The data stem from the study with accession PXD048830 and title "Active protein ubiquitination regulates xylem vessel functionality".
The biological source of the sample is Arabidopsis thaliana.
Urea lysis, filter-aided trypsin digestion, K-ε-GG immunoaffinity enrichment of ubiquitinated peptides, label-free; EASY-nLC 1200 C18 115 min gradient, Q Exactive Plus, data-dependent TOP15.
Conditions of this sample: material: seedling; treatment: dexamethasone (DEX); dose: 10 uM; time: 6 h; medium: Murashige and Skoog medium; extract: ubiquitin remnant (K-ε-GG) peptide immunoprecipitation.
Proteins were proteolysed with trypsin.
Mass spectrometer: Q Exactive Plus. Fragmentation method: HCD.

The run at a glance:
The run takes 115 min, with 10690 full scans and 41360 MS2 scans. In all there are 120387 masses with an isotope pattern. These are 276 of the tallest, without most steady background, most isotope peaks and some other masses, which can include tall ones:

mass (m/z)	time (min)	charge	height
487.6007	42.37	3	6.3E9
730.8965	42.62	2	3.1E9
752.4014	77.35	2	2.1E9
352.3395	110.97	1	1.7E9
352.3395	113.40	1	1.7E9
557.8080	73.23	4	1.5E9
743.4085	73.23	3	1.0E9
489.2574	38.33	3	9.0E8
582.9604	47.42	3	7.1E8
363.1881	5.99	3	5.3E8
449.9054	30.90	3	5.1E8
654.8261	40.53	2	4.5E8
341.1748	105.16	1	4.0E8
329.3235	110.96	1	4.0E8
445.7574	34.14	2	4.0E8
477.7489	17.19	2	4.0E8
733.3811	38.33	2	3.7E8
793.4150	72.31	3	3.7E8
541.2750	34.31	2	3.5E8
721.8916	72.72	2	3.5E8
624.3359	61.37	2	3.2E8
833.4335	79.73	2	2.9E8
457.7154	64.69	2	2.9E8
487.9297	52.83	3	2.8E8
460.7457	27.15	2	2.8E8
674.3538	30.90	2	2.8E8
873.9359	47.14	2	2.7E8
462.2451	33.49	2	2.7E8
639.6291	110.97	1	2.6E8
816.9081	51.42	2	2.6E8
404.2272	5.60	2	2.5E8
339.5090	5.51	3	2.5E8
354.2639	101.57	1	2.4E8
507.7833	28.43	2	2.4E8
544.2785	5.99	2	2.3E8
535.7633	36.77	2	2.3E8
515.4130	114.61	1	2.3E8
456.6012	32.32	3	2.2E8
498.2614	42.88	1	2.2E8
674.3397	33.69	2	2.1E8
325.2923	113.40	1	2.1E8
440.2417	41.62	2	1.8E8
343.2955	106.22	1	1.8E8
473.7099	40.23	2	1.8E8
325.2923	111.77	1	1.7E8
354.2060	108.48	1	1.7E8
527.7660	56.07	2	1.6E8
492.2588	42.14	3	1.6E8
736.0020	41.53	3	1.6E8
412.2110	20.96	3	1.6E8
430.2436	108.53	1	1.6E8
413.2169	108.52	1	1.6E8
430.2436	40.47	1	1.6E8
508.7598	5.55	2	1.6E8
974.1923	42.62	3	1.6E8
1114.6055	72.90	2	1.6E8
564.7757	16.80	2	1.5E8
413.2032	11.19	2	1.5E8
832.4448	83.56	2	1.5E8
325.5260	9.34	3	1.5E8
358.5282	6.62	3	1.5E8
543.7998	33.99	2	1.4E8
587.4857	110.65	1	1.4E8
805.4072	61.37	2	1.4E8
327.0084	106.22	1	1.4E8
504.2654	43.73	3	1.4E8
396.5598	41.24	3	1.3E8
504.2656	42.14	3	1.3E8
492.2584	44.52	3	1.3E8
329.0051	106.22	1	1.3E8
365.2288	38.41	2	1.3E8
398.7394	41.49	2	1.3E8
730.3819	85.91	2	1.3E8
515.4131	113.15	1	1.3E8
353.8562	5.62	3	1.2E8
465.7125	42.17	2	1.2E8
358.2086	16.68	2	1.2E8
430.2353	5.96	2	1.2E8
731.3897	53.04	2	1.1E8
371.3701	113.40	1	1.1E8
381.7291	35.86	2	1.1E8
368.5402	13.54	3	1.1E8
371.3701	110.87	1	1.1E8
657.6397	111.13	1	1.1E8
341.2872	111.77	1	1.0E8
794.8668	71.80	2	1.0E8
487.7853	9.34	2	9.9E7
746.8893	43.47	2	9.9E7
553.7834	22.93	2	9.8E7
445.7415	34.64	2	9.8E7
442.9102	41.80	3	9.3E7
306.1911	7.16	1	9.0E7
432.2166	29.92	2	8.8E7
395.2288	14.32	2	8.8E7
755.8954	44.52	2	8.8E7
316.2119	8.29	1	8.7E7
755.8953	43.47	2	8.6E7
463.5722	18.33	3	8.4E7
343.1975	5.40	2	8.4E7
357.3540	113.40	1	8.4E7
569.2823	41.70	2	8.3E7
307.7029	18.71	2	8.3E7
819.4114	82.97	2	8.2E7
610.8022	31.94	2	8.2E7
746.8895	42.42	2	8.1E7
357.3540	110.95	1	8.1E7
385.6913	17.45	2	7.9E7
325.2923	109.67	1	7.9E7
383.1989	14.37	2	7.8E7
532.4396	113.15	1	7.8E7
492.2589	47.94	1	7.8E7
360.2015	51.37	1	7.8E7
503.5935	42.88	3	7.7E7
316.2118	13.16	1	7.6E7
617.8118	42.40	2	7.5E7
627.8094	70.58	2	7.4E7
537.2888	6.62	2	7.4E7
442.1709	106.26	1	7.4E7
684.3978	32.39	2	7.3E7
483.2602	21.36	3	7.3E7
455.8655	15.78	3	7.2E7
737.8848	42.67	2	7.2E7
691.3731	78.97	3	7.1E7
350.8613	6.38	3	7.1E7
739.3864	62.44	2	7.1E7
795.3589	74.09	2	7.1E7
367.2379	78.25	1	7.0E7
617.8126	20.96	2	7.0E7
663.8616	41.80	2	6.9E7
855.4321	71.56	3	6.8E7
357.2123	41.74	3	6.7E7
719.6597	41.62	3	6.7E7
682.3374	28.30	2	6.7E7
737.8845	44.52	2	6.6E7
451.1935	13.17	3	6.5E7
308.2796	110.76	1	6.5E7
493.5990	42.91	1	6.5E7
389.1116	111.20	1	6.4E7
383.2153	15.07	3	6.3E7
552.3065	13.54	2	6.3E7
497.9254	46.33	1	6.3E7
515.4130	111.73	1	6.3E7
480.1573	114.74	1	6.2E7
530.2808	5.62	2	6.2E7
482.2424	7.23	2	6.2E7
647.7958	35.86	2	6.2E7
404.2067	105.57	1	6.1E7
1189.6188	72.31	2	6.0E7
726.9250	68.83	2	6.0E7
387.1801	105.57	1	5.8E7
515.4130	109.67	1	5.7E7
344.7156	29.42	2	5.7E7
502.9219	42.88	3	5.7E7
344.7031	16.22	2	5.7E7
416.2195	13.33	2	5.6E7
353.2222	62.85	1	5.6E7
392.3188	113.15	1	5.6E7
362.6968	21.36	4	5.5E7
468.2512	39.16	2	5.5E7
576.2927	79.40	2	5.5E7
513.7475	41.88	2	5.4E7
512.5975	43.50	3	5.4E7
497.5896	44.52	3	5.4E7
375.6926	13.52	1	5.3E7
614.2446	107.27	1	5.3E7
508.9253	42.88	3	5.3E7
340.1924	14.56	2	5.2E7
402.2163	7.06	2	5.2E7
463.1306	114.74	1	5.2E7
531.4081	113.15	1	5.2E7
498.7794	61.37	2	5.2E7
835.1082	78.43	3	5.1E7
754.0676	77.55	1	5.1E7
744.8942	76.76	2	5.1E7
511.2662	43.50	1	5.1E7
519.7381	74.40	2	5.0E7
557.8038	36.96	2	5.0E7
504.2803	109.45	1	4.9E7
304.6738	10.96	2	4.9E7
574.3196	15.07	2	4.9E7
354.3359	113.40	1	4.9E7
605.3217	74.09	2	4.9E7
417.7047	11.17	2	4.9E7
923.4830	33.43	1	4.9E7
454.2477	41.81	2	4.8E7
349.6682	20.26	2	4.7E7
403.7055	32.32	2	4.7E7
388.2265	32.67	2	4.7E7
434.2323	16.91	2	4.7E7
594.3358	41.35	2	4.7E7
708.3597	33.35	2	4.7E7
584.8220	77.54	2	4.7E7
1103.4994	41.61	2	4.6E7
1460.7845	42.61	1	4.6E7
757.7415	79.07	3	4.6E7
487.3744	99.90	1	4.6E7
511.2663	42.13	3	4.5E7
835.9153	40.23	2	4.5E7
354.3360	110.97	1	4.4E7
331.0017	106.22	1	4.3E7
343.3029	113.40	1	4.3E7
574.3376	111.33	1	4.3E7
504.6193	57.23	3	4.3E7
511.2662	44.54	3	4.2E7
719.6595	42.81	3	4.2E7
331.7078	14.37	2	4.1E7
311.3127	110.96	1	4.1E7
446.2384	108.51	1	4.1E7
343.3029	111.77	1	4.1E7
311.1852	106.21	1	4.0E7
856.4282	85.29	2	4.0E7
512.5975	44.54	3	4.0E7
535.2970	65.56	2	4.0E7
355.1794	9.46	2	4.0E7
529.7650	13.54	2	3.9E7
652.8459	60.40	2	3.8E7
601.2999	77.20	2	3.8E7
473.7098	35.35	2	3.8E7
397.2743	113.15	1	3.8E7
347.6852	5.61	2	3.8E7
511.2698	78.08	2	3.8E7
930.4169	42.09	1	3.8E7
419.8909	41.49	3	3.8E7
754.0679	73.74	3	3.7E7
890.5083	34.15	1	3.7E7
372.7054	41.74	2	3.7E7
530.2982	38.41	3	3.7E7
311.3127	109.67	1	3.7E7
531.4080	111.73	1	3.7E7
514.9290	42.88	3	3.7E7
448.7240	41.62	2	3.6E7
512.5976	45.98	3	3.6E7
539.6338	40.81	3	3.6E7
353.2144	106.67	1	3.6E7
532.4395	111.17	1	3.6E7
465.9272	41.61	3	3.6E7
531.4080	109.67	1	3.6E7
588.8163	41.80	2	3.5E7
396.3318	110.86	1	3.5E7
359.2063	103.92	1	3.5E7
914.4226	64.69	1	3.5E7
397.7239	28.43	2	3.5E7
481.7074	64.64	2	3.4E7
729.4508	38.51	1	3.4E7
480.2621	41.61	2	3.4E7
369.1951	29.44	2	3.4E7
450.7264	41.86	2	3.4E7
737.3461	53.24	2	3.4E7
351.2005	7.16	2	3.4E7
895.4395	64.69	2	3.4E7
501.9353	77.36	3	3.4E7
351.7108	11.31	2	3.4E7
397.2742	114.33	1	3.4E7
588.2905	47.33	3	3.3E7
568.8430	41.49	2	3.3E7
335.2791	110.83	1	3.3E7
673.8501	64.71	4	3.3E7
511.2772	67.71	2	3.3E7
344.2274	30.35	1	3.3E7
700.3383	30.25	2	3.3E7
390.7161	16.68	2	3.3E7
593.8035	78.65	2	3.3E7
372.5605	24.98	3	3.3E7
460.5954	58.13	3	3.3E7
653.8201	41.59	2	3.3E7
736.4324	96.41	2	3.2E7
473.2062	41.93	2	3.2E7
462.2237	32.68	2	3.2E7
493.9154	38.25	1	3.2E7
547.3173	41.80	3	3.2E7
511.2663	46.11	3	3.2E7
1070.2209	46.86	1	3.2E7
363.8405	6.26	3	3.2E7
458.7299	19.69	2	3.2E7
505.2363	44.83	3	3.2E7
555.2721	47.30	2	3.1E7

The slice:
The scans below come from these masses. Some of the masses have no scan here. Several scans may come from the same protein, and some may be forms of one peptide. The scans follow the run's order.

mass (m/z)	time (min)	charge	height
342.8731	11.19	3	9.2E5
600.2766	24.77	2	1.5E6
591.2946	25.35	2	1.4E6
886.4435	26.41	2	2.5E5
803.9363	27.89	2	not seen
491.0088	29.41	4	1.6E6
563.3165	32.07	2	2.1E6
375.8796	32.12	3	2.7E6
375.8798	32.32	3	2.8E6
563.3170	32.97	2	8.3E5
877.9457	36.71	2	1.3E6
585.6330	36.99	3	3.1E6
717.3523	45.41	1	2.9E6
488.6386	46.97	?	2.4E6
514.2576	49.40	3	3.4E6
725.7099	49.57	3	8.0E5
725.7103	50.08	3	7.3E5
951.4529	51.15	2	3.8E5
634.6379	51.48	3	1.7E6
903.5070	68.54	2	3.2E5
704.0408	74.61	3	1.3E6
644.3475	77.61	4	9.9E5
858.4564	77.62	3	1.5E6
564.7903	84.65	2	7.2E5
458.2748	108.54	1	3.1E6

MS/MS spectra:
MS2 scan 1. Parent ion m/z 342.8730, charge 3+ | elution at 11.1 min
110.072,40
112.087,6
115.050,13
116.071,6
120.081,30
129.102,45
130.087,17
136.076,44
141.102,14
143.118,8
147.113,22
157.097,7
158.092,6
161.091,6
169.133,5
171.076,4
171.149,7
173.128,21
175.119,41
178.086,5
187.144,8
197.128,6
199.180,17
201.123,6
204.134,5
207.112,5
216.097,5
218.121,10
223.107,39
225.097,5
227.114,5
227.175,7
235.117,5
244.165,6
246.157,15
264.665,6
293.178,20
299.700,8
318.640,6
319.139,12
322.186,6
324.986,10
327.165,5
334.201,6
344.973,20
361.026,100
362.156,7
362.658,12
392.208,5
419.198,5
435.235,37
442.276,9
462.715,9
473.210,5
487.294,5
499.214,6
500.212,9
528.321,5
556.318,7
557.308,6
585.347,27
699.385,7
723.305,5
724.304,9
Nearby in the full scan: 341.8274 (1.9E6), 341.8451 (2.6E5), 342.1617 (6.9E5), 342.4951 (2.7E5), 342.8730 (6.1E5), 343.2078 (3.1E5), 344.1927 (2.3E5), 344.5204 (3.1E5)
Peak labels: nothing assigned
Ranked matches: no peptide assigned

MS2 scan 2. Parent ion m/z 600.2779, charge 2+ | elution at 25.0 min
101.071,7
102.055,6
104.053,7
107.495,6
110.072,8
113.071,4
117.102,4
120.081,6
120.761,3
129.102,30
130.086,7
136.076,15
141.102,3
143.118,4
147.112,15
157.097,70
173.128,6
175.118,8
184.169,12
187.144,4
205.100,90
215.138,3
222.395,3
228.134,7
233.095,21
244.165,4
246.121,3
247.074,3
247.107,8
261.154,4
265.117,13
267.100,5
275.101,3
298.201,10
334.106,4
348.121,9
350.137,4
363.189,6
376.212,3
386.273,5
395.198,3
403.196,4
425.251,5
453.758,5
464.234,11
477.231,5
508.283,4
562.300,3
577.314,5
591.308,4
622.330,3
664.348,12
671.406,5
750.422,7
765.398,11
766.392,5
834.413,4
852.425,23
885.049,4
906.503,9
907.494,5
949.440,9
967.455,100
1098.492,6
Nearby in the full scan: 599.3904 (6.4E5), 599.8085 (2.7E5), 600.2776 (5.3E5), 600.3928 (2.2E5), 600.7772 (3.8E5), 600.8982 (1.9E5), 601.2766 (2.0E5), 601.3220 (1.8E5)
Peak labels:
102.055 → immonium E
104.053 → immonium M
129.102 → y1-H2O
130.086 → y1-NH3
147.112 → y1
187.144 → LT-CO internal
205.100 → a2
215.138 → LT internal
233.095 → b2
247.074 → MD internal
334.106 → MDS internal
348.121 → b3
363.189 → y3
464.234 → y4
577.314 → y5
664.348 → y6
765.398 → y7
834.413 → y8-H2O
852.425 → y8
949.440 → y9-H2O
967.455 → y9
1098.492 → y10
Ranked matches:
- TMDSTSLTSEK | secure
Source protein: Proteasome subunit alpha type-4-A (PAC1, O81148)

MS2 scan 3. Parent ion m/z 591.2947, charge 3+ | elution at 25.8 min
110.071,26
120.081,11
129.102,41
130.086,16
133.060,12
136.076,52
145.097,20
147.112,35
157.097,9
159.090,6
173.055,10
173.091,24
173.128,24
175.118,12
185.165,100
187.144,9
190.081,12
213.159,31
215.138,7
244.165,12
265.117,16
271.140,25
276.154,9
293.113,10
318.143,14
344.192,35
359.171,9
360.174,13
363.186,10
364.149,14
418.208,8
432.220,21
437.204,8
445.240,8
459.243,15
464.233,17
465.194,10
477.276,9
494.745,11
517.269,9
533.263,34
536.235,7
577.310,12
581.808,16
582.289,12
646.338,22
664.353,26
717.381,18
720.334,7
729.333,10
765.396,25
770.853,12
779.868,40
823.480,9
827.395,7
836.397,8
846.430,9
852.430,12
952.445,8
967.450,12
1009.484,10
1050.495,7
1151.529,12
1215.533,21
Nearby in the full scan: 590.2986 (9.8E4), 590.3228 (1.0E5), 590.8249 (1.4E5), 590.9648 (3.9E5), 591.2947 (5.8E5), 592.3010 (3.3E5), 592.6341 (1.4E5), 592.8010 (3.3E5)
Peak labels:
129.102 → y1-H2O
130.086 → y1-NH3
147.112 → y1
173.091 → y3-H2O++
185.165 → a2
187.144 → LT-CO internal
213.159 → b2
215.138 → LT internal
276.154 → y2
344.192 → TK[GG] internal
363.186 → y3
418.208 → y8-NH3++
445.240 → TK[GG]T internal
464.233 → y4
494.745 → b8-H2O++
577.310 → y5
646.338 → y6-H2O
664.353 → y6
720.334 → y12-H2O++
729.333 → y12++
765.396 → y7
770.853 → y13-H2O++
779.868 → y13++
827.395 → y14-H2O++
836.397 → y14++
852.430 → y8
967.450 → y9
1050.495 → y10-CH4SO
1215.533 → y11
Ranked matches:
- VLTK[GG]TM[Oxidation]DSTSLTSEK as its M+1 isotope | probable
Source protein: Proteasome subunit alpha type-4-A (PAC1, O81148)

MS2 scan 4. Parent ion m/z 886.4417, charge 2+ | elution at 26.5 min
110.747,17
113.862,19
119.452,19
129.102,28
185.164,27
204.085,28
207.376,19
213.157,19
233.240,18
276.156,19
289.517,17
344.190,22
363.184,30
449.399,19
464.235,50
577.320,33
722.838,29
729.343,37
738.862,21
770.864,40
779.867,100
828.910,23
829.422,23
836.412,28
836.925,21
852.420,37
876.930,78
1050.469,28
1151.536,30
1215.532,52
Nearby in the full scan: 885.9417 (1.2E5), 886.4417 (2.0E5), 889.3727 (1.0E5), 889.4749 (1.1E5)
Peak labels:
129.102 → y1-H2O
185.164 → a2
213.157 → b2
276.156 → y2
344.190 → TK[GG] internal
363.184 → y3
464.235 → y4
577.320 → y5
729.343 → y12++
770.864 → y13-H2O++
779.867 → y13++
836.412 → y14++
852.420 → y8
876.930 → precursor-H2O++
1151.536 → y11-CH4SO
1215.532 → y11
Ranked matches:
- VLTK[GG]TM[Oxidation]DSTSLTSEK as its M+1 isotope | secure
Source protein: Proteasome subunit alpha type-4-A (PAC1, O81148)

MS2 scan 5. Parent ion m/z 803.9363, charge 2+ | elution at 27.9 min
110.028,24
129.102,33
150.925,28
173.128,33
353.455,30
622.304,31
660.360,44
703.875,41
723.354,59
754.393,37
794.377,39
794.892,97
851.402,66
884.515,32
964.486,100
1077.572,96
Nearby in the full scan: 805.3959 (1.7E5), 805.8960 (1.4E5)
Peak labels:
129.102 → y1-H2O
173.128 → a2
622.304 → y6
660.360 → y11++
703.875 → y12++
723.354 → y7
754.393 → y13++
851.402 → y8
884.515 → b7
964.486 → y9
1077.572 → y10
Ranked matches:
- VTSK[GG]LLQTSTSAEK | secure
Source protein: Proteasome subunit alpha type-4-A (PAC1, O81148)

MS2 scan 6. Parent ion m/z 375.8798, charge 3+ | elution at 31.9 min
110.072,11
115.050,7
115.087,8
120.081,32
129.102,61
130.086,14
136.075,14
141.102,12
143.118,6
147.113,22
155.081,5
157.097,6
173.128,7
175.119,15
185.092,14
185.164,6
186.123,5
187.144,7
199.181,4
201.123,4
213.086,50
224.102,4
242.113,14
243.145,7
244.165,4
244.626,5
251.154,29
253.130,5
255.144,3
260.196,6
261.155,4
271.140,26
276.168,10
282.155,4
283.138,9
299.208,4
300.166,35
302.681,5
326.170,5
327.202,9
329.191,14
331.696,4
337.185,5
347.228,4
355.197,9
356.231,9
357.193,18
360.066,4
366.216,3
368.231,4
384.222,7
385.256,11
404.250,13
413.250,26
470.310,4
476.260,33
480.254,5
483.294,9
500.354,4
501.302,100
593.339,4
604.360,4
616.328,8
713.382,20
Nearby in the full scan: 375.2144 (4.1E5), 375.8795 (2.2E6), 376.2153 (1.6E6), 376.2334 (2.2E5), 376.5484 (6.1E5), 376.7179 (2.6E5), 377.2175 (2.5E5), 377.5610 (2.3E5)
Peak labels:
129.102 → y1-H2O
130.086 → y1-NH3
147.113 → y1
224.102 → PGS-H2O internal
242.113 → PGS internal
251.154 → y5++
260.196 → y2
282.155 → b2-H2O
283.138 → b2-NH3
300.166 → b2
326.170 → IPD internal
347.228 → y3
355.197 → PGSL internal
357.193 → y7++
385.256 → a3
404.250 → y4
413.250 → b3
483.294 → y5-H2O
501.302 → y5
616.328 → y6
713.382 → y7
Ranked matches:
- GK[GG]IPDPGSLK | secure
Source protein: Probable desiccation-related protein LEA14 (LEA14, O03983)

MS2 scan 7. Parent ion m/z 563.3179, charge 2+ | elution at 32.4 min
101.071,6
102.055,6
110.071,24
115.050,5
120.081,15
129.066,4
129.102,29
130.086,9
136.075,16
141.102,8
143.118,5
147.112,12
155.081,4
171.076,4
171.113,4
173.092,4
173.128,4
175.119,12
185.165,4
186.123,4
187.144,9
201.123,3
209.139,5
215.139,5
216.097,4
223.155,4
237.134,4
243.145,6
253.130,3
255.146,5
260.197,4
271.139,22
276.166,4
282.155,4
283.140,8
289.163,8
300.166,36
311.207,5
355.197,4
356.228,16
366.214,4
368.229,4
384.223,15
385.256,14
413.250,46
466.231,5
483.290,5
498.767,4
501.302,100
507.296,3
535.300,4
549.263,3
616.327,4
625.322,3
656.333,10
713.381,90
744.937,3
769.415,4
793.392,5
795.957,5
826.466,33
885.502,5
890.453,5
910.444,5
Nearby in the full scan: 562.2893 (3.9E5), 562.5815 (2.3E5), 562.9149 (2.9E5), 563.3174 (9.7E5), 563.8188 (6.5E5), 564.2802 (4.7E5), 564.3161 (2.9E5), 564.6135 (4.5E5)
Same neutral mass as scan 6, in a different charge state. Shared peaks include that scan's b2, b3, y1, y2, y5, y6 and y7.
Peak labels:
129.102 → y1-H2O
130.086 → y1-NH3
147.112 → y1
155.081 → PG internal
173.128 → SL-CO internal
201.123 → SL internal
260.197 → y2
282.155 → b2-H2O
283.140 → b2-NH3
300.166 → b2
355.197 → PGSL internal
356.228 → K[GG]I internal
385.256 → a3
413.250 → b3
483.290 → y5-H2O
501.302 → y5
616.327 → y6
713.381 → y7
826.466 → y8
Ranked matches:
- GK[GG]IPDPGSLK | secure
Source protein: Probable desiccation-related protein LEA14 (LEA14, O03983)

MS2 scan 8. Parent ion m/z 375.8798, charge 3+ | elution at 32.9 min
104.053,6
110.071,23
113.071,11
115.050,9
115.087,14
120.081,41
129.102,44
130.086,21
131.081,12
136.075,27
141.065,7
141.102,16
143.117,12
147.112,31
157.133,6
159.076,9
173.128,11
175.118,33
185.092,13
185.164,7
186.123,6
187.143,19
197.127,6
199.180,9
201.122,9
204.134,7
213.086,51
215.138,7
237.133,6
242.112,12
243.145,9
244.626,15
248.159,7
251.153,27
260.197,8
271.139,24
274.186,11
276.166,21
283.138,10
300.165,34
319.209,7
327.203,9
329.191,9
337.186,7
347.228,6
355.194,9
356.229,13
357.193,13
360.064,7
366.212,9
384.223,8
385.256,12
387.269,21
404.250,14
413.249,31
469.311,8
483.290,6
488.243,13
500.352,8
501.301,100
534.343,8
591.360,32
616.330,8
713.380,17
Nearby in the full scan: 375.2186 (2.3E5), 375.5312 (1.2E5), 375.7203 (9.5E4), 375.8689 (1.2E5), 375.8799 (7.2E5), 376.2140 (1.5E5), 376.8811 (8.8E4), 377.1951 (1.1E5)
Same precursor as scan 6. Shared peaks include that scan's y2, y3, y4, y5, y5++, y6, y7 and y7++.
Peak labels:
129.102 → y1-H2O
130.086 → y1-NH3
147.112 → y1
242.112 → PGS internal
251.153 → y5++
260.197 → y2
283.138 → b2-NH3
300.165 → b2
347.228 → y3
355.194 → PGSL internal
357.193 → y7++
385.256 → a3
404.250 → y4
413.249 → b3
483.290 → y5-H2O
501.301 → y5
616.330 → y6
713.380 → y7
Ranked matches:
- GK[GG]IPDPGSLK | secure
Source protein: Probable desiccation-related protein LEA14 (LEA14, O03983)

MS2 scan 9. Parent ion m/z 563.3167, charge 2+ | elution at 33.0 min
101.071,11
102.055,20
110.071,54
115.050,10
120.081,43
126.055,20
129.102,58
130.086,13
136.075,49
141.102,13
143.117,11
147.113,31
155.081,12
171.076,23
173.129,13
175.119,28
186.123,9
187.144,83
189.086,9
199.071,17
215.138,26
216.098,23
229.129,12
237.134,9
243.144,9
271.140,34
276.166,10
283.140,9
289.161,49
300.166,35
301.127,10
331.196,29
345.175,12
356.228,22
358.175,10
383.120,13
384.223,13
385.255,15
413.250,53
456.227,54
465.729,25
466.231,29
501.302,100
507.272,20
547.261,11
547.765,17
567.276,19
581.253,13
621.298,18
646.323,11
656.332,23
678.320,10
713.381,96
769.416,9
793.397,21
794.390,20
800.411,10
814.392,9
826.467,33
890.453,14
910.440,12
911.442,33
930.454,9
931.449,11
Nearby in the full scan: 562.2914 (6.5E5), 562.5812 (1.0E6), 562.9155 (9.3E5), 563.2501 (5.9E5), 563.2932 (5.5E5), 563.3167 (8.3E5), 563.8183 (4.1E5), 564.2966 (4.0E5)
Same neutral mass as scan 6, in a different charge state. Shared peaks include scan 6's b2, b3, y1, y5 and y7.
Peak labels:
129.102 → y1-H2O
130.086 → y1-NH3
147.113 → y1
283.140 → b2-NH3
300.166 → b2
385.255 → a3
413.250 → b3
501.302 → y5
567.276 → PDPGSL internal
713.381 → y7
826.467 → y8
Ranked matches:
- GK[GG]IPDPGSLK | probable
Source protein: Probable desiccation-related protein LEA14 (LEA14, O03983)

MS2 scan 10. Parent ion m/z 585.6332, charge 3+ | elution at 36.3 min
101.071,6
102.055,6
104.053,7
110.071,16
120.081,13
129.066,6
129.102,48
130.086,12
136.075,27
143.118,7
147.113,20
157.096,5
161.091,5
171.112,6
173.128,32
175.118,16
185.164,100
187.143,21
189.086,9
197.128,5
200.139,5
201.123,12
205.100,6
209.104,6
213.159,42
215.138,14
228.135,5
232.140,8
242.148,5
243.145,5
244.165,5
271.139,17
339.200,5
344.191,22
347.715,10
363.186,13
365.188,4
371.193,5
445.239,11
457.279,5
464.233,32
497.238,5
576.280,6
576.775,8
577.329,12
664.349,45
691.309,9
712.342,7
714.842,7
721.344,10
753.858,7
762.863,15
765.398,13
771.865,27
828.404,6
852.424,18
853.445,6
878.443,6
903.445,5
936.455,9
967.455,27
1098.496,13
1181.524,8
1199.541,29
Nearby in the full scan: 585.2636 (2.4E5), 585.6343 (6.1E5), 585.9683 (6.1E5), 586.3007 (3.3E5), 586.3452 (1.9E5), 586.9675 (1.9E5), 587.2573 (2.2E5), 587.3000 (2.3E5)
Against scan 2, the neutral mass is about 555.34 Da heavier. The peaks in common include scan 2's y1, y3, y4, y6, y7, y8, y9 and y10.
Peak labels:
102.055 → immonium E
104.053 → immonium M
129.102 → y1-H2O
130.086 → y1-NH3
147.113 → y1
161.091 → ST-CO internal
173.128 → SL-CO internal
185.164 → a2
187.143 → LT-CO internal
189.086 → ST internal
197.128 → LT-H2O internal
201.123 → SL internal
213.159 → b2
215.138 → LT internal
344.191 → TK[GG] internal
363.186 → y3
445.239 → TK[GG]T internal
457.279 → LTK[GG] internal
464.233 → y4
576.280 → TK[GG]TM internal
664.349 → y6
712.342 → y12-H2O++
721.344 → y12++
762.863 → y13-H2O++
765.398 → y7
771.865 → y13++
828.404 → y14++
852.424 → y8
967.455 → y9
1098.496 → y10
1181.524 → y11-H2O
1199.541 → y11
Ranked matches:
- VLTK[GG]TMDSTSLTSEK | secure
Source protein: Proteasome subunit alpha type-4-A (PAC1, O81148)

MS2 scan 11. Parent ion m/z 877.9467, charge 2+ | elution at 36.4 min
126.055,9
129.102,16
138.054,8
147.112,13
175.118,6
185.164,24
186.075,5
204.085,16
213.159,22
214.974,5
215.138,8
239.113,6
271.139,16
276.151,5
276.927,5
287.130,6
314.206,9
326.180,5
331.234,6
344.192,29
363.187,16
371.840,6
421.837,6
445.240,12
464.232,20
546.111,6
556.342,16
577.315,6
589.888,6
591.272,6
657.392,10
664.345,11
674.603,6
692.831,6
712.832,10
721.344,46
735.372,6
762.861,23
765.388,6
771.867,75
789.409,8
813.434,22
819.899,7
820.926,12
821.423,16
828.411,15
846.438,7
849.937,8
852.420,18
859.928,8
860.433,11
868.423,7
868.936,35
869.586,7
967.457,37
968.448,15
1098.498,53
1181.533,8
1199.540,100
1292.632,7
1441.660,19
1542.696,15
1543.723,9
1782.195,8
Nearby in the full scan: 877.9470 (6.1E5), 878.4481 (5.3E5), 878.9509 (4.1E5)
The same neutral mass as scan 10, at another charge and at about the same time. Shared peaks include scan 10's y7, y8, y9, y10, y11, y12++, y13++ and y14++.
Peak labels:
129.102 → y1-H2O
147.112 → y1
185.164 → a2
213.159 → b2
215.138 → LT internal
276.151 → y2
314.206 → b3
326.180 → TK[GG]-H2O internal
344.192 → TK[GG] internal
363.187 → y3
445.240 → TK[GG]T internal
464.232 → y4
556.342 → b4
577.315 → y5
591.272 → y11-H2O++
657.392 → b5
664.345 → y6
712.832 → y12-NH3++
721.344 → y12++
762.861 → y13-H2O++
765.388 → y7
771.867 → y13++
819.899 → y14-NH3++
828.411 → y14++
852.420 → y8
868.936 → precursor-H2O++
967.457 → y9
1098.498 → y10
1181.533 → y11-H2O
1199.540 → y11
1441.660 → y12
Ranked matches:
- VLTK[GG]TMDSTSLTSEK | secure
Source protein: Proteasome subunit alpha type-4-A (PAC1, O81148)

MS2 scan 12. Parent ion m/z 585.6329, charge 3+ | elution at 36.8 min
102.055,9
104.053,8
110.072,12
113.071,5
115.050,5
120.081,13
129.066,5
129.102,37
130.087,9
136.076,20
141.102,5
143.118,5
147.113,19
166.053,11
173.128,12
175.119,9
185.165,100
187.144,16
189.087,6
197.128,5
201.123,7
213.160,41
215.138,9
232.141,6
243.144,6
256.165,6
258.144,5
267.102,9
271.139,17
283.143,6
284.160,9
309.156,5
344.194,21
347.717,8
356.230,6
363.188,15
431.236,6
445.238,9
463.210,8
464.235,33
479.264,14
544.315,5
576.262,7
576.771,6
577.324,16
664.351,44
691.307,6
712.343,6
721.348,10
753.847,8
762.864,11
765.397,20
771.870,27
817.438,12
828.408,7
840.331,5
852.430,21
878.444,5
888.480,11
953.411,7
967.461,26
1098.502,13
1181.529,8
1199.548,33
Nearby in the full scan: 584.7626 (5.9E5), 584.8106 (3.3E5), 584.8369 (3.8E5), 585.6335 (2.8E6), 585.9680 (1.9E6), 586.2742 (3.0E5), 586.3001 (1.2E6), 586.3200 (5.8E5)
The same precursor as scan 10. Recurring here: that scan's y7, y8, y9, y10, y11, y12++, y13++ and y14++.
Peak labels:
102.055 → immonium E
104.053 → immonium M
129.102 → y1-H2O
130.087 → y1-NH3
147.113 → y1
173.128 → SL-CO internal
185.165 → a2
187.144 → LT-CO internal
189.087 → ST internal
197.128 → LT-H2O internal
201.123 → SL internal
213.160 → b2
215.138 → LT internal
258.144 → y2-H2O
344.194 → TK[GG] internal
363.188 → y3
445.238 → TK[GG]T internal
464.235 → y4
577.324 → y5
664.351 → y6
712.343 → y12-H2O++
721.348 → y12++
762.864 → y13-H2O++
765.397 → y7
771.870 → y13++
828.408 → y14++
852.430 → y8
967.461 → y9
1098.502 → y10
1181.529 → y11-H2O
1199.548 → y11
Ranked matches:
- VLTK[GG]TMDSTSLTSEK | secure
Source protein: Proteasome subunit alpha type-4-A (PAC1, O81148)

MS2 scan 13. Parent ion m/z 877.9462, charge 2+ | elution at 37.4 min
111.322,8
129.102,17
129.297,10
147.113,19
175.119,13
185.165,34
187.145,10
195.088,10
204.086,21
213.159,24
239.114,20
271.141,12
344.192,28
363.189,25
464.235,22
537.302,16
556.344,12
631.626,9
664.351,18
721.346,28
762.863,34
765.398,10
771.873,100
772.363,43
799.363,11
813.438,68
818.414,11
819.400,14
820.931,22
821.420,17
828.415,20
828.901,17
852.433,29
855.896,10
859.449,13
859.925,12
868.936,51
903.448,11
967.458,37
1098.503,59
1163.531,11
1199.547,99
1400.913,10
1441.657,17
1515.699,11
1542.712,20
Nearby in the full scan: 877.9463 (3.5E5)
The same neutral mass as scan 10, at another charge. The peaks in common include that scan's y7, y8, y9, y10, y11, y12++, y13++ and y14++.
Peak labels:
129.102 → y1-H2O
147.113 → y1
185.165 → a2
213.159 → b2
344.192 → TK[GG] internal
363.189 → y3
464.235 → y4
556.344 → b4
664.351 → y6
721.346 → y12++
762.863 → y13-H2O++
765.398 → y7
771.873 → y13++
819.400 → y14-H2O++
828.415 → y14++
852.433 → y8
868.936 → precursor-H2O++
903.448 → b7
967.458 → y9
1098.503 → y10
1199.547 → y11
1542.712 → y13
Ranked matches:
- VLTK[GG]TMDSTSLTSEK | secure
Source protein: Proteasome subunit alpha type-4-A (PAC1, O81148)

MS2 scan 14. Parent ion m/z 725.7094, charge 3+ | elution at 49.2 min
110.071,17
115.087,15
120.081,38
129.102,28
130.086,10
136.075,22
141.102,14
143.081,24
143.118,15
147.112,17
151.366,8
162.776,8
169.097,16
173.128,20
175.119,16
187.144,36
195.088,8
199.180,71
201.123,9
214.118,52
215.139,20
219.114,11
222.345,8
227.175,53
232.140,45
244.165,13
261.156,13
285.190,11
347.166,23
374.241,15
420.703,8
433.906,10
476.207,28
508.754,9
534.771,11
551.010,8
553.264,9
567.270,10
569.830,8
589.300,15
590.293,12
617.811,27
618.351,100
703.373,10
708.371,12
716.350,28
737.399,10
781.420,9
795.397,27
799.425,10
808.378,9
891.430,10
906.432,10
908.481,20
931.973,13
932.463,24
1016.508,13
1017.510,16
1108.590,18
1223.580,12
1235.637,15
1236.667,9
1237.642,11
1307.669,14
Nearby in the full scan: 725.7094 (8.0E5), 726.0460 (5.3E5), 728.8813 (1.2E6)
Peak labels:
115.087 → a2
129.102 → y1-H2O
130.086 → y1-NH3
136.075 → immonium Y
143.081 → b2
147.112 → y1
214.118 → b3
553.264 → y4
795.397 → y5
908.481 → y6
931.973 → y16++
1108.590 → y8
1236.667 → y9
Ranked matches:
- AAAVGANNQAAQSILK[GG]QDYK | probable
Source protein: Proteasome subunit alpha type-4-A (PAC1, O81148) (or a close relative)

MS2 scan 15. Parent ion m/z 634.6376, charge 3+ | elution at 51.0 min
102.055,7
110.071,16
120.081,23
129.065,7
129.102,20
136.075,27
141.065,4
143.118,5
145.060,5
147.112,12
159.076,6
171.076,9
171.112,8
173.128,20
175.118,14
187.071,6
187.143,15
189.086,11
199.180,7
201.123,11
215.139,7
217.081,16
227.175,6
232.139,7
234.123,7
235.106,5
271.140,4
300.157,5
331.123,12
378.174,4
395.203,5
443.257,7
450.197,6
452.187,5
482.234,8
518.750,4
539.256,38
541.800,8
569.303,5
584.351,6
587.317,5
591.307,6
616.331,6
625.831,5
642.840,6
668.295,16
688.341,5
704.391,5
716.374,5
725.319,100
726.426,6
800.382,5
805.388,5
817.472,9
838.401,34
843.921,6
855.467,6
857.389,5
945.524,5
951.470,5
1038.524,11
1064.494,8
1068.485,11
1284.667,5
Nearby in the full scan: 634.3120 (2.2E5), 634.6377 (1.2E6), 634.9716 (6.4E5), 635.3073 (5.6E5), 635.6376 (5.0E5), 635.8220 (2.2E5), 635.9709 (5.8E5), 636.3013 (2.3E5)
Peak labels:
102.055 → immonium E
120.081 → immonium F
136.075 → immonium Y
143.118 → IG-CO internal
145.060 → GS internal
159.076 → GE-CO internal
171.112 → IG internal
173.128 → SL-CO internal
175.118 → y1
187.071 → GE internal
189.086 → a2
199.180 → LI-CO internal
201.123 → SL internal
217.081 → b2
227.175 → LI internal
232.139 → y2
300.157 → IGE internal
331.123 → b3
378.174 → y3-NH3
395.203 → y3
443.257 → K[GG]SL internal
482.234 → y4
539.256 → y5
668.295 → y6
725.319 → y7
838.401 → y8
1038.524 → y10
1064.494 → b9
Ranked matches:
- TDNFGSK[GG]SLIGEGSYGR | secure
Source protein: PTI1-like tyrosine-protein kinase 2 (PTI12, O49339) (or a close relative)

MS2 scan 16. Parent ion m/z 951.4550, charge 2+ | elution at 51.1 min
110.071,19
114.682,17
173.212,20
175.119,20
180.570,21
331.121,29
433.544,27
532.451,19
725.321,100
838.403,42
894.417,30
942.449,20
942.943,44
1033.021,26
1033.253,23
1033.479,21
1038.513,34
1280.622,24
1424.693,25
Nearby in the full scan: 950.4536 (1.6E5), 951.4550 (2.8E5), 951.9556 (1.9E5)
The same neutral mass as scan 15, in a different charge state and at about the same time. Shared peaks include that scan's b3, y1, y7, y8 and y10.
Peak labels:
175.119 → y1
331.121 → b3
725.321 → y7
838.403 → y8
942.449 → precursor-H2O++
942.943 → precursor-NH3++
1038.513 → y10
1424.693 → y13
Ranked matches:
- TDNFGSK[GG]SLIGEGSYGR | probable
Source protein: PTI1-like tyrosine-protein kinase 2 (PTI12, O49339) (or a close relative)

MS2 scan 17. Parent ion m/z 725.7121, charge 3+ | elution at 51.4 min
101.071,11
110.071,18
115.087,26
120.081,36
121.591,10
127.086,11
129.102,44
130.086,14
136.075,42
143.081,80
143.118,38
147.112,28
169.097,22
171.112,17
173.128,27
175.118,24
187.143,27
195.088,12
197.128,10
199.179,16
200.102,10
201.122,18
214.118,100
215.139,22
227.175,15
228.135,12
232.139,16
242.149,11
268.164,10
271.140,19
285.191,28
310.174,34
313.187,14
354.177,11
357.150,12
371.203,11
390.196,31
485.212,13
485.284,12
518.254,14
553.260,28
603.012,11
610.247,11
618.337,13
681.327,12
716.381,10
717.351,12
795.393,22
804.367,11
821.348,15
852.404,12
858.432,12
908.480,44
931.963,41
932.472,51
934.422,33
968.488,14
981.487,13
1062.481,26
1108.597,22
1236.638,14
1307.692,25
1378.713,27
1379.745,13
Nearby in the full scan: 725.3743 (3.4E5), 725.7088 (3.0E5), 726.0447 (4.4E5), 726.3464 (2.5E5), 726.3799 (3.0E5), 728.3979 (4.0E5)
Same precursor as scan 14, but 2 min later. Shared peaks include that scan's b2, b3, y1, y4, y5, y6, y8 and y16++.
Peak labels:
101.071 → immonium Q
115.087 → a2
129.102 → y1-H2O
130.086 → y1-NH3
136.075 → immonium Y
143.081 → b2
143.118 → AV-CO internal
147.112 → y1
171.112 → AV internal
173.128 → SI-CO internal
199.179 → IL-CO internal
200.102 → QA internal
201.122 → SI internal
214.118 → b3
227.175 → IL internal
228.135 → AVG internal
242.149 → AAV internal
271.140 → QAA internal
285.191 → a4
310.174 → y2
313.187 → b4
357.150 → NNQ internal
371.203 → K[GG]Q internal
553.260 → y4
795.393 → y5
908.480 → y6
931.963 → y16++
932.472 → y16++ isotope
981.487 → y17++
1108.597 → y8
1236.638 → y9
1307.692 → y10
1378.713 → y11
Ranked matches:
- AAAVGANNQAAQSILK[GG]QDYK | secure
Source protein: Proteasome subunit alpha type-4-A (PAC1, O81148) (or a close relative)

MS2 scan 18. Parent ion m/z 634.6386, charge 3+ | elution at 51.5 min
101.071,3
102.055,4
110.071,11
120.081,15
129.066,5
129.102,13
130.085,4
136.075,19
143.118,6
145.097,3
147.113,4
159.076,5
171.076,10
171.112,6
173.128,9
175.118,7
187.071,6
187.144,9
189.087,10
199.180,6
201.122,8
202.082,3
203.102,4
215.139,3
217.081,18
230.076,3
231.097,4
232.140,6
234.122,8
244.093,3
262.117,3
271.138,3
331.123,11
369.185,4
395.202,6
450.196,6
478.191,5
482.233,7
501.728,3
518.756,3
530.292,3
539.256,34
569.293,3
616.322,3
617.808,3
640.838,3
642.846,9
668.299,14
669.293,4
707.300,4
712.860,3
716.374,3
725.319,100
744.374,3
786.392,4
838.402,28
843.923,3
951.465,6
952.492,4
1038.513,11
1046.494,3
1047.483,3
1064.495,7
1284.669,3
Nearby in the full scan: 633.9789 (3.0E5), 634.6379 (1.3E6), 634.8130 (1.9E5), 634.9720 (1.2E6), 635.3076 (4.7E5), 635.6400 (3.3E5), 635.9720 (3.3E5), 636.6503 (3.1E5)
The same neutral mass as scan 16, in a different charge state and at about the same time. Recurring here: that scan's b3, y1, y7, y8 and y10.
Peak labels:
102.055 → immonium E
120.081 → immonium F
136.075 → immonium Y
143.118 → IG-CO internal
159.076 → GE-CO internal
171.112 → IG internal
173.128 → SL-CO internal
175.118 → y1
187.071 → GE internal
189.087 → a2
201.122 → SL internal
202.082 → DN-CO internal
217.081 → b2
230.076 → DN internal
232.140 → y2
234.122 → NF-CO internal
244.093 → GEG internal
262.117 → NF internal
331.123 → b3
395.202 → y3
450.196 → a4
478.191 → b4
482.233 → y4
530.292 → SK[GG]SL internal
539.256 → y5
617.808 → b11++
640.838 → y11++
668.299 → y6
712.860 → y13++
725.319 → y7
786.392 → y14++
838.402 → y8
1038.513 → y10
1046.494 → b9-H2O
1064.495 → b9
Ranked matches:
- TDNFGSK[GG]SLIGEGSYGR | secure
Source protein: PTI1-like tyrosine-protein kinase 2 (PTI12, O49339) (or a close relative)

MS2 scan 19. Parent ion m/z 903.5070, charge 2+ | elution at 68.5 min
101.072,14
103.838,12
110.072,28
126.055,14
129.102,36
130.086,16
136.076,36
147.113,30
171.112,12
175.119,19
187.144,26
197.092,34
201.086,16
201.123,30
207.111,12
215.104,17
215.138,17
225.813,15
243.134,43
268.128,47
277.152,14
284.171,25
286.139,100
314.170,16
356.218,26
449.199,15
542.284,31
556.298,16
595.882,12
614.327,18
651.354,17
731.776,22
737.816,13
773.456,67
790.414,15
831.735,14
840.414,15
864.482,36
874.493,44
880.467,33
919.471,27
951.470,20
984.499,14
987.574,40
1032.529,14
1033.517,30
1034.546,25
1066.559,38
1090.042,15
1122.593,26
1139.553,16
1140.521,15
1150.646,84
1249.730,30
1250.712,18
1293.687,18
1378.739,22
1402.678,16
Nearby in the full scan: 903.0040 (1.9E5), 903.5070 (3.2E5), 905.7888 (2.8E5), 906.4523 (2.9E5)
Peak labels:
129.102 → y1-H2O
130.086 → y1-NH3
136.076 → immonium Y
147.113 → y1
215.138 → a2
243.134 → b2
268.128 → TPS-H2O internal
286.139 → TPS internal
314.170 → ELA internal
356.218 → b3
556.298 → b5
773.456 → y6
874.493 → y7
987.574 → y8
1150.646 → y9
1249.730 → y10
1378.739 → y11
Ranked matches:
- LELAEVYLTPSK[GG]TVK as its M+1 isotope | secure
Source protein: Proteasome subunit alpha type-4-A (PAC1, O81148)

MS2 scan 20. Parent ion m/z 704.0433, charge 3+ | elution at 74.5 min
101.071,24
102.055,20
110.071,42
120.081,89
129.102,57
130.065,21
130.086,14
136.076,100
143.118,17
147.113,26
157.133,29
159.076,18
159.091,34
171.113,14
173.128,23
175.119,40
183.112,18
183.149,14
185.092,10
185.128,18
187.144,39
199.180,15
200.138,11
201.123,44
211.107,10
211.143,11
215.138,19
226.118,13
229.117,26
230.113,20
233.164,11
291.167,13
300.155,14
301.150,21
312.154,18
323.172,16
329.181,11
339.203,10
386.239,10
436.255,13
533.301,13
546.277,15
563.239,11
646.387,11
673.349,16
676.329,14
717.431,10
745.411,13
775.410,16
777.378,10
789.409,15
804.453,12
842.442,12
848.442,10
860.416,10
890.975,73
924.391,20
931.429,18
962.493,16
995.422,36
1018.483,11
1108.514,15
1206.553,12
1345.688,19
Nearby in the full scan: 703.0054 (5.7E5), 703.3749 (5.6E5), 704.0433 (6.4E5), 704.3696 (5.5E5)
Peak labels:
101.071 → immonium Q
102.055 → a1
129.102 → y1-H2O
130.086 → y1-NH3
147.113 → y1
201.123 → a2
211.107 → b2-H2O
229.117 → b2
291.167 → y3
312.154 → b3-H2O
323.172 → PPQ internal
339.203 → PQI internal
436.255 → PPQI internal
533.301 → y4
646.387 → y5
673.349 → y12++
717.431 → y6
804.453 → y7
842.442 → y15++
890.975 → y16++
1345.688 → y12
Ranked matches:
- EVTPPQIPEDLSSAIK[GG]SGK | probable
Source protein: ATP-citrate synthase beta chain protein 1 (ACLB-1, Q9C522)

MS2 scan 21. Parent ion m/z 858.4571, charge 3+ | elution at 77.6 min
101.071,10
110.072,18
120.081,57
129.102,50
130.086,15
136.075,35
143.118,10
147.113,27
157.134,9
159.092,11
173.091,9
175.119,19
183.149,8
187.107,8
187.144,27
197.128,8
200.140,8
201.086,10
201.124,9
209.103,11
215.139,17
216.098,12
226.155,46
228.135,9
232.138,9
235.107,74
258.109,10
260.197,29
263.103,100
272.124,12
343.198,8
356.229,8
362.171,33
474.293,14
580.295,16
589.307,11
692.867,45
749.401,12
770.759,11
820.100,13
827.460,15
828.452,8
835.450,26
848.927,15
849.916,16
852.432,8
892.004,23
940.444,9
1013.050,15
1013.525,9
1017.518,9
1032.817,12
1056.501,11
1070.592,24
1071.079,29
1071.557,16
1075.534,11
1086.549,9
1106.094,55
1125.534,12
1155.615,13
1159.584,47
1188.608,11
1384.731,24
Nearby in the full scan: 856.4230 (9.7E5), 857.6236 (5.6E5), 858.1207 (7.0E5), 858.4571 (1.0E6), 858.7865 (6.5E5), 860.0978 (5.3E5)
Peak labels:
120.081 → immonium F
129.102 → y1-H2O
130.086 → y1-NH3
147.113 → y1
173.091 → TA internal
187.107 → SV internal
187.144 → LT-CO internal
197.128 → LT-H2O internal
201.124 → VT internal
215.139 → LT internal
226.155 → PK internal
235.107 → a2
260.197 → y2
263.103 → b2
356.229 → K[GG]L internal
362.171 → b3
474.293 → y4
580.295 → y11++
589.307 → y5
692.867 → y13++
749.401 → y14++
770.759 → y21+++
835.450 → y16++
852.432 → precursor-NH3+++
892.004 → y17++
1013.050 → y18++
1070.592 → y19++
1075.534 → b9
1106.094 → y20++
1155.615 → y21++
1159.584 → y11
1188.608 → b10
1384.731 → y13
Ranked matches:
- DFVADK[GG]LTAIPKPEGSVTDVDLK as its M+1 isotope | secure
Source protein: Probable desiccation-related protein LEA14 (LEA14, O03983)

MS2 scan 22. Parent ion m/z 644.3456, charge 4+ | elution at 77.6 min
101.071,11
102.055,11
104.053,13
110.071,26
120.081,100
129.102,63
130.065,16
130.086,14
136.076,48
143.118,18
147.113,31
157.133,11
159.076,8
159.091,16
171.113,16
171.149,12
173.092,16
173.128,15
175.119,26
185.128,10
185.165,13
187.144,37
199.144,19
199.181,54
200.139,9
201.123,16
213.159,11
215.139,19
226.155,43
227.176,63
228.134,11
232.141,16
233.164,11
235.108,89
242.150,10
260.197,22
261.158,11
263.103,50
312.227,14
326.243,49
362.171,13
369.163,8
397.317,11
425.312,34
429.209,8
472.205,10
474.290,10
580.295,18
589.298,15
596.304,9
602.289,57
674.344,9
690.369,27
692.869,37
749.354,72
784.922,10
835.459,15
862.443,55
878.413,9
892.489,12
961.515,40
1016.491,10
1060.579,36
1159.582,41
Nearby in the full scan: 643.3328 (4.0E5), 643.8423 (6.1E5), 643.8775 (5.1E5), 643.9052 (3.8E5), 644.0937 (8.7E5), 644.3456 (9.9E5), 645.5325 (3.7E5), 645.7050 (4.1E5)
Peak labels:
102.055 → immonium E
120.081 → immonium F
129.102 → y1-H2O
130.086 → y1-NH3
147.113 → y1
235.108 → a2
260.197 → y2
263.103 → b2
362.171 → b3
429.209 → ADK[GG] internal
474.290 → y4
580.295 → y11++
596.304 → PKPEGS internal
690.369 → y6
692.869 → y13++
835.459 → y16++
1159.582 → y11
Ranked matches:
- DFVADK[GG]LTAIPKPEGSVTDVDLK as its M+2 isotope | probable
Source protein: Probable desiccation-related protein LEA14 (LEA14, O03983)

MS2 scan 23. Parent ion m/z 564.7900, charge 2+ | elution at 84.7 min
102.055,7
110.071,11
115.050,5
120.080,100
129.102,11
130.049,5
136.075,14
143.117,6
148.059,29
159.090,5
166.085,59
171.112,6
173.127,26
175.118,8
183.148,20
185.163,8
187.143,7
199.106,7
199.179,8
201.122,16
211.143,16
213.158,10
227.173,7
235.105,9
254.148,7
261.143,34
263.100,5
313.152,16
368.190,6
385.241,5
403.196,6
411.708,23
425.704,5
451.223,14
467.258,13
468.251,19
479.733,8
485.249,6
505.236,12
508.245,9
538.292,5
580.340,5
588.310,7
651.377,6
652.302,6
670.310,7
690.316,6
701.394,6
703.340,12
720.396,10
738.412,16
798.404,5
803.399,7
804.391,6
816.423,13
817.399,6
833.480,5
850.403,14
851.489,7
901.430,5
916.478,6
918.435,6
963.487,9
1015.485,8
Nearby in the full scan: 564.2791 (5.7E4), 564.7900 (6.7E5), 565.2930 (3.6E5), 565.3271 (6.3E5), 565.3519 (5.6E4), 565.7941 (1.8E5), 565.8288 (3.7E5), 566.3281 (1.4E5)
Peak labels:
120.080 → immonium F
166.085 → y1
183.148 → a2
211.143 → b2
313.152 → y2
505.236 → FK[GG]D internal
508.245 → y7++
588.310 → PTFK[GG] internal
652.302 → y4-H2O
670.310 → y4
701.394 → b5
703.340 → PTFK[GG]D internal
798.404 → b6-H2O
816.423 → b6
850.403 → PTFK[GG]DF internal
918.435 → y6
963.487 → b7
1015.485 → y7
Ranked matches:
- LPTFK[GG]DFF | secure
Source protein: Probable desiccation-related protein LEA14 (LEA14, O03983)

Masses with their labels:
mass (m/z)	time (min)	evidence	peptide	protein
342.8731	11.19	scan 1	unknown	-
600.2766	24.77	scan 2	TMDSTSLTSEK	PAC1
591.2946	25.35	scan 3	VLTK[GG]TM[Oxidation]DSTSLTSEK as its M+1 isotope	PAC1
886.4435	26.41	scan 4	VLTK[GG]TM[Oxidation]DSTSLTSEK as its M+1 isotope	PAC1
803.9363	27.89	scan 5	VTSK[GG]LLQTSTSAEK	PAC1
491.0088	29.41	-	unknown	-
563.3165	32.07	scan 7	GK[GG]IPDPGSLK	LEA14
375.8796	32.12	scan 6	GK[GG]IPDPGSLK	LEA14
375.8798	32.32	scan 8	GK[GG]IPDPGSLK	LEA14
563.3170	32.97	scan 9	GK[GG]IPDPGSLK	LEA14
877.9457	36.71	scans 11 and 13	VLTK[GG]TMDSTSLTSEK	PAC1
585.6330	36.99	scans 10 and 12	VLTK[GG]TMDSTSLTSEK	PAC1
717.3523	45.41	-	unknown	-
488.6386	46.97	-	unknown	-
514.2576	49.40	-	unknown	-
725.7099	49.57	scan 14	AAAVGANNQAAQSILK[GG]QDYK	PAC1 (or a close relative)
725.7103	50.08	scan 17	AAAVGANNQAAQSILK[GG]QDYK	PAC1 (or a close relative)
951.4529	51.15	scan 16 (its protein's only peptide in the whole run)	TDNFGSK[GG]SLIGEGSYGR	PTI12 (or a close relative) (rests on one peptide)
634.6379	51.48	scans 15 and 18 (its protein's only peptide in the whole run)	TDNFGSK[GG]SLIGEGSYGR	PTI12 (or a close relative) (rests on one peptide)
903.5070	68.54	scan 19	LELAEVYLTPSK[GG]TVK as its M+1 isotope	PAC1
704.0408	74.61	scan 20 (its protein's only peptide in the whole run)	EVTPPQIPEDLSSAIK[GG]SGK	ACLB-1 (rests on one peptide)
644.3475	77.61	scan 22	DFVADK[GG]LTAIPKPEGSVTDVDLK as its M+2 isotope	LEA14
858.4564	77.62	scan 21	DFVADK[GG]LTAIPKPEGSVTDVDLK as its M+1 isotope	LEA14
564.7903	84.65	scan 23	LPTFK[GG]DFF	LEA14
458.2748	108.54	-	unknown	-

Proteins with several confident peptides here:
- Scans 2, 3, 4, 5, 10, 11, 12, 13, 14, 17 and 19: 5 peptides of Proteasome subunit alpha type-4-A (PAC1, O81148). These scans cover residues 51-64, 161-180 and 195-224 of its 250 residues. 1 of the peptides could also come from a close relative.
- Scans 6, 7, 8, 9, 21, 22 and 23: 3 peptides of Probable desiccation-related protein LEA14 (LEA14, O03983). These scans cover residues 10-32, 74-83 and 144-151 of its 151 residues.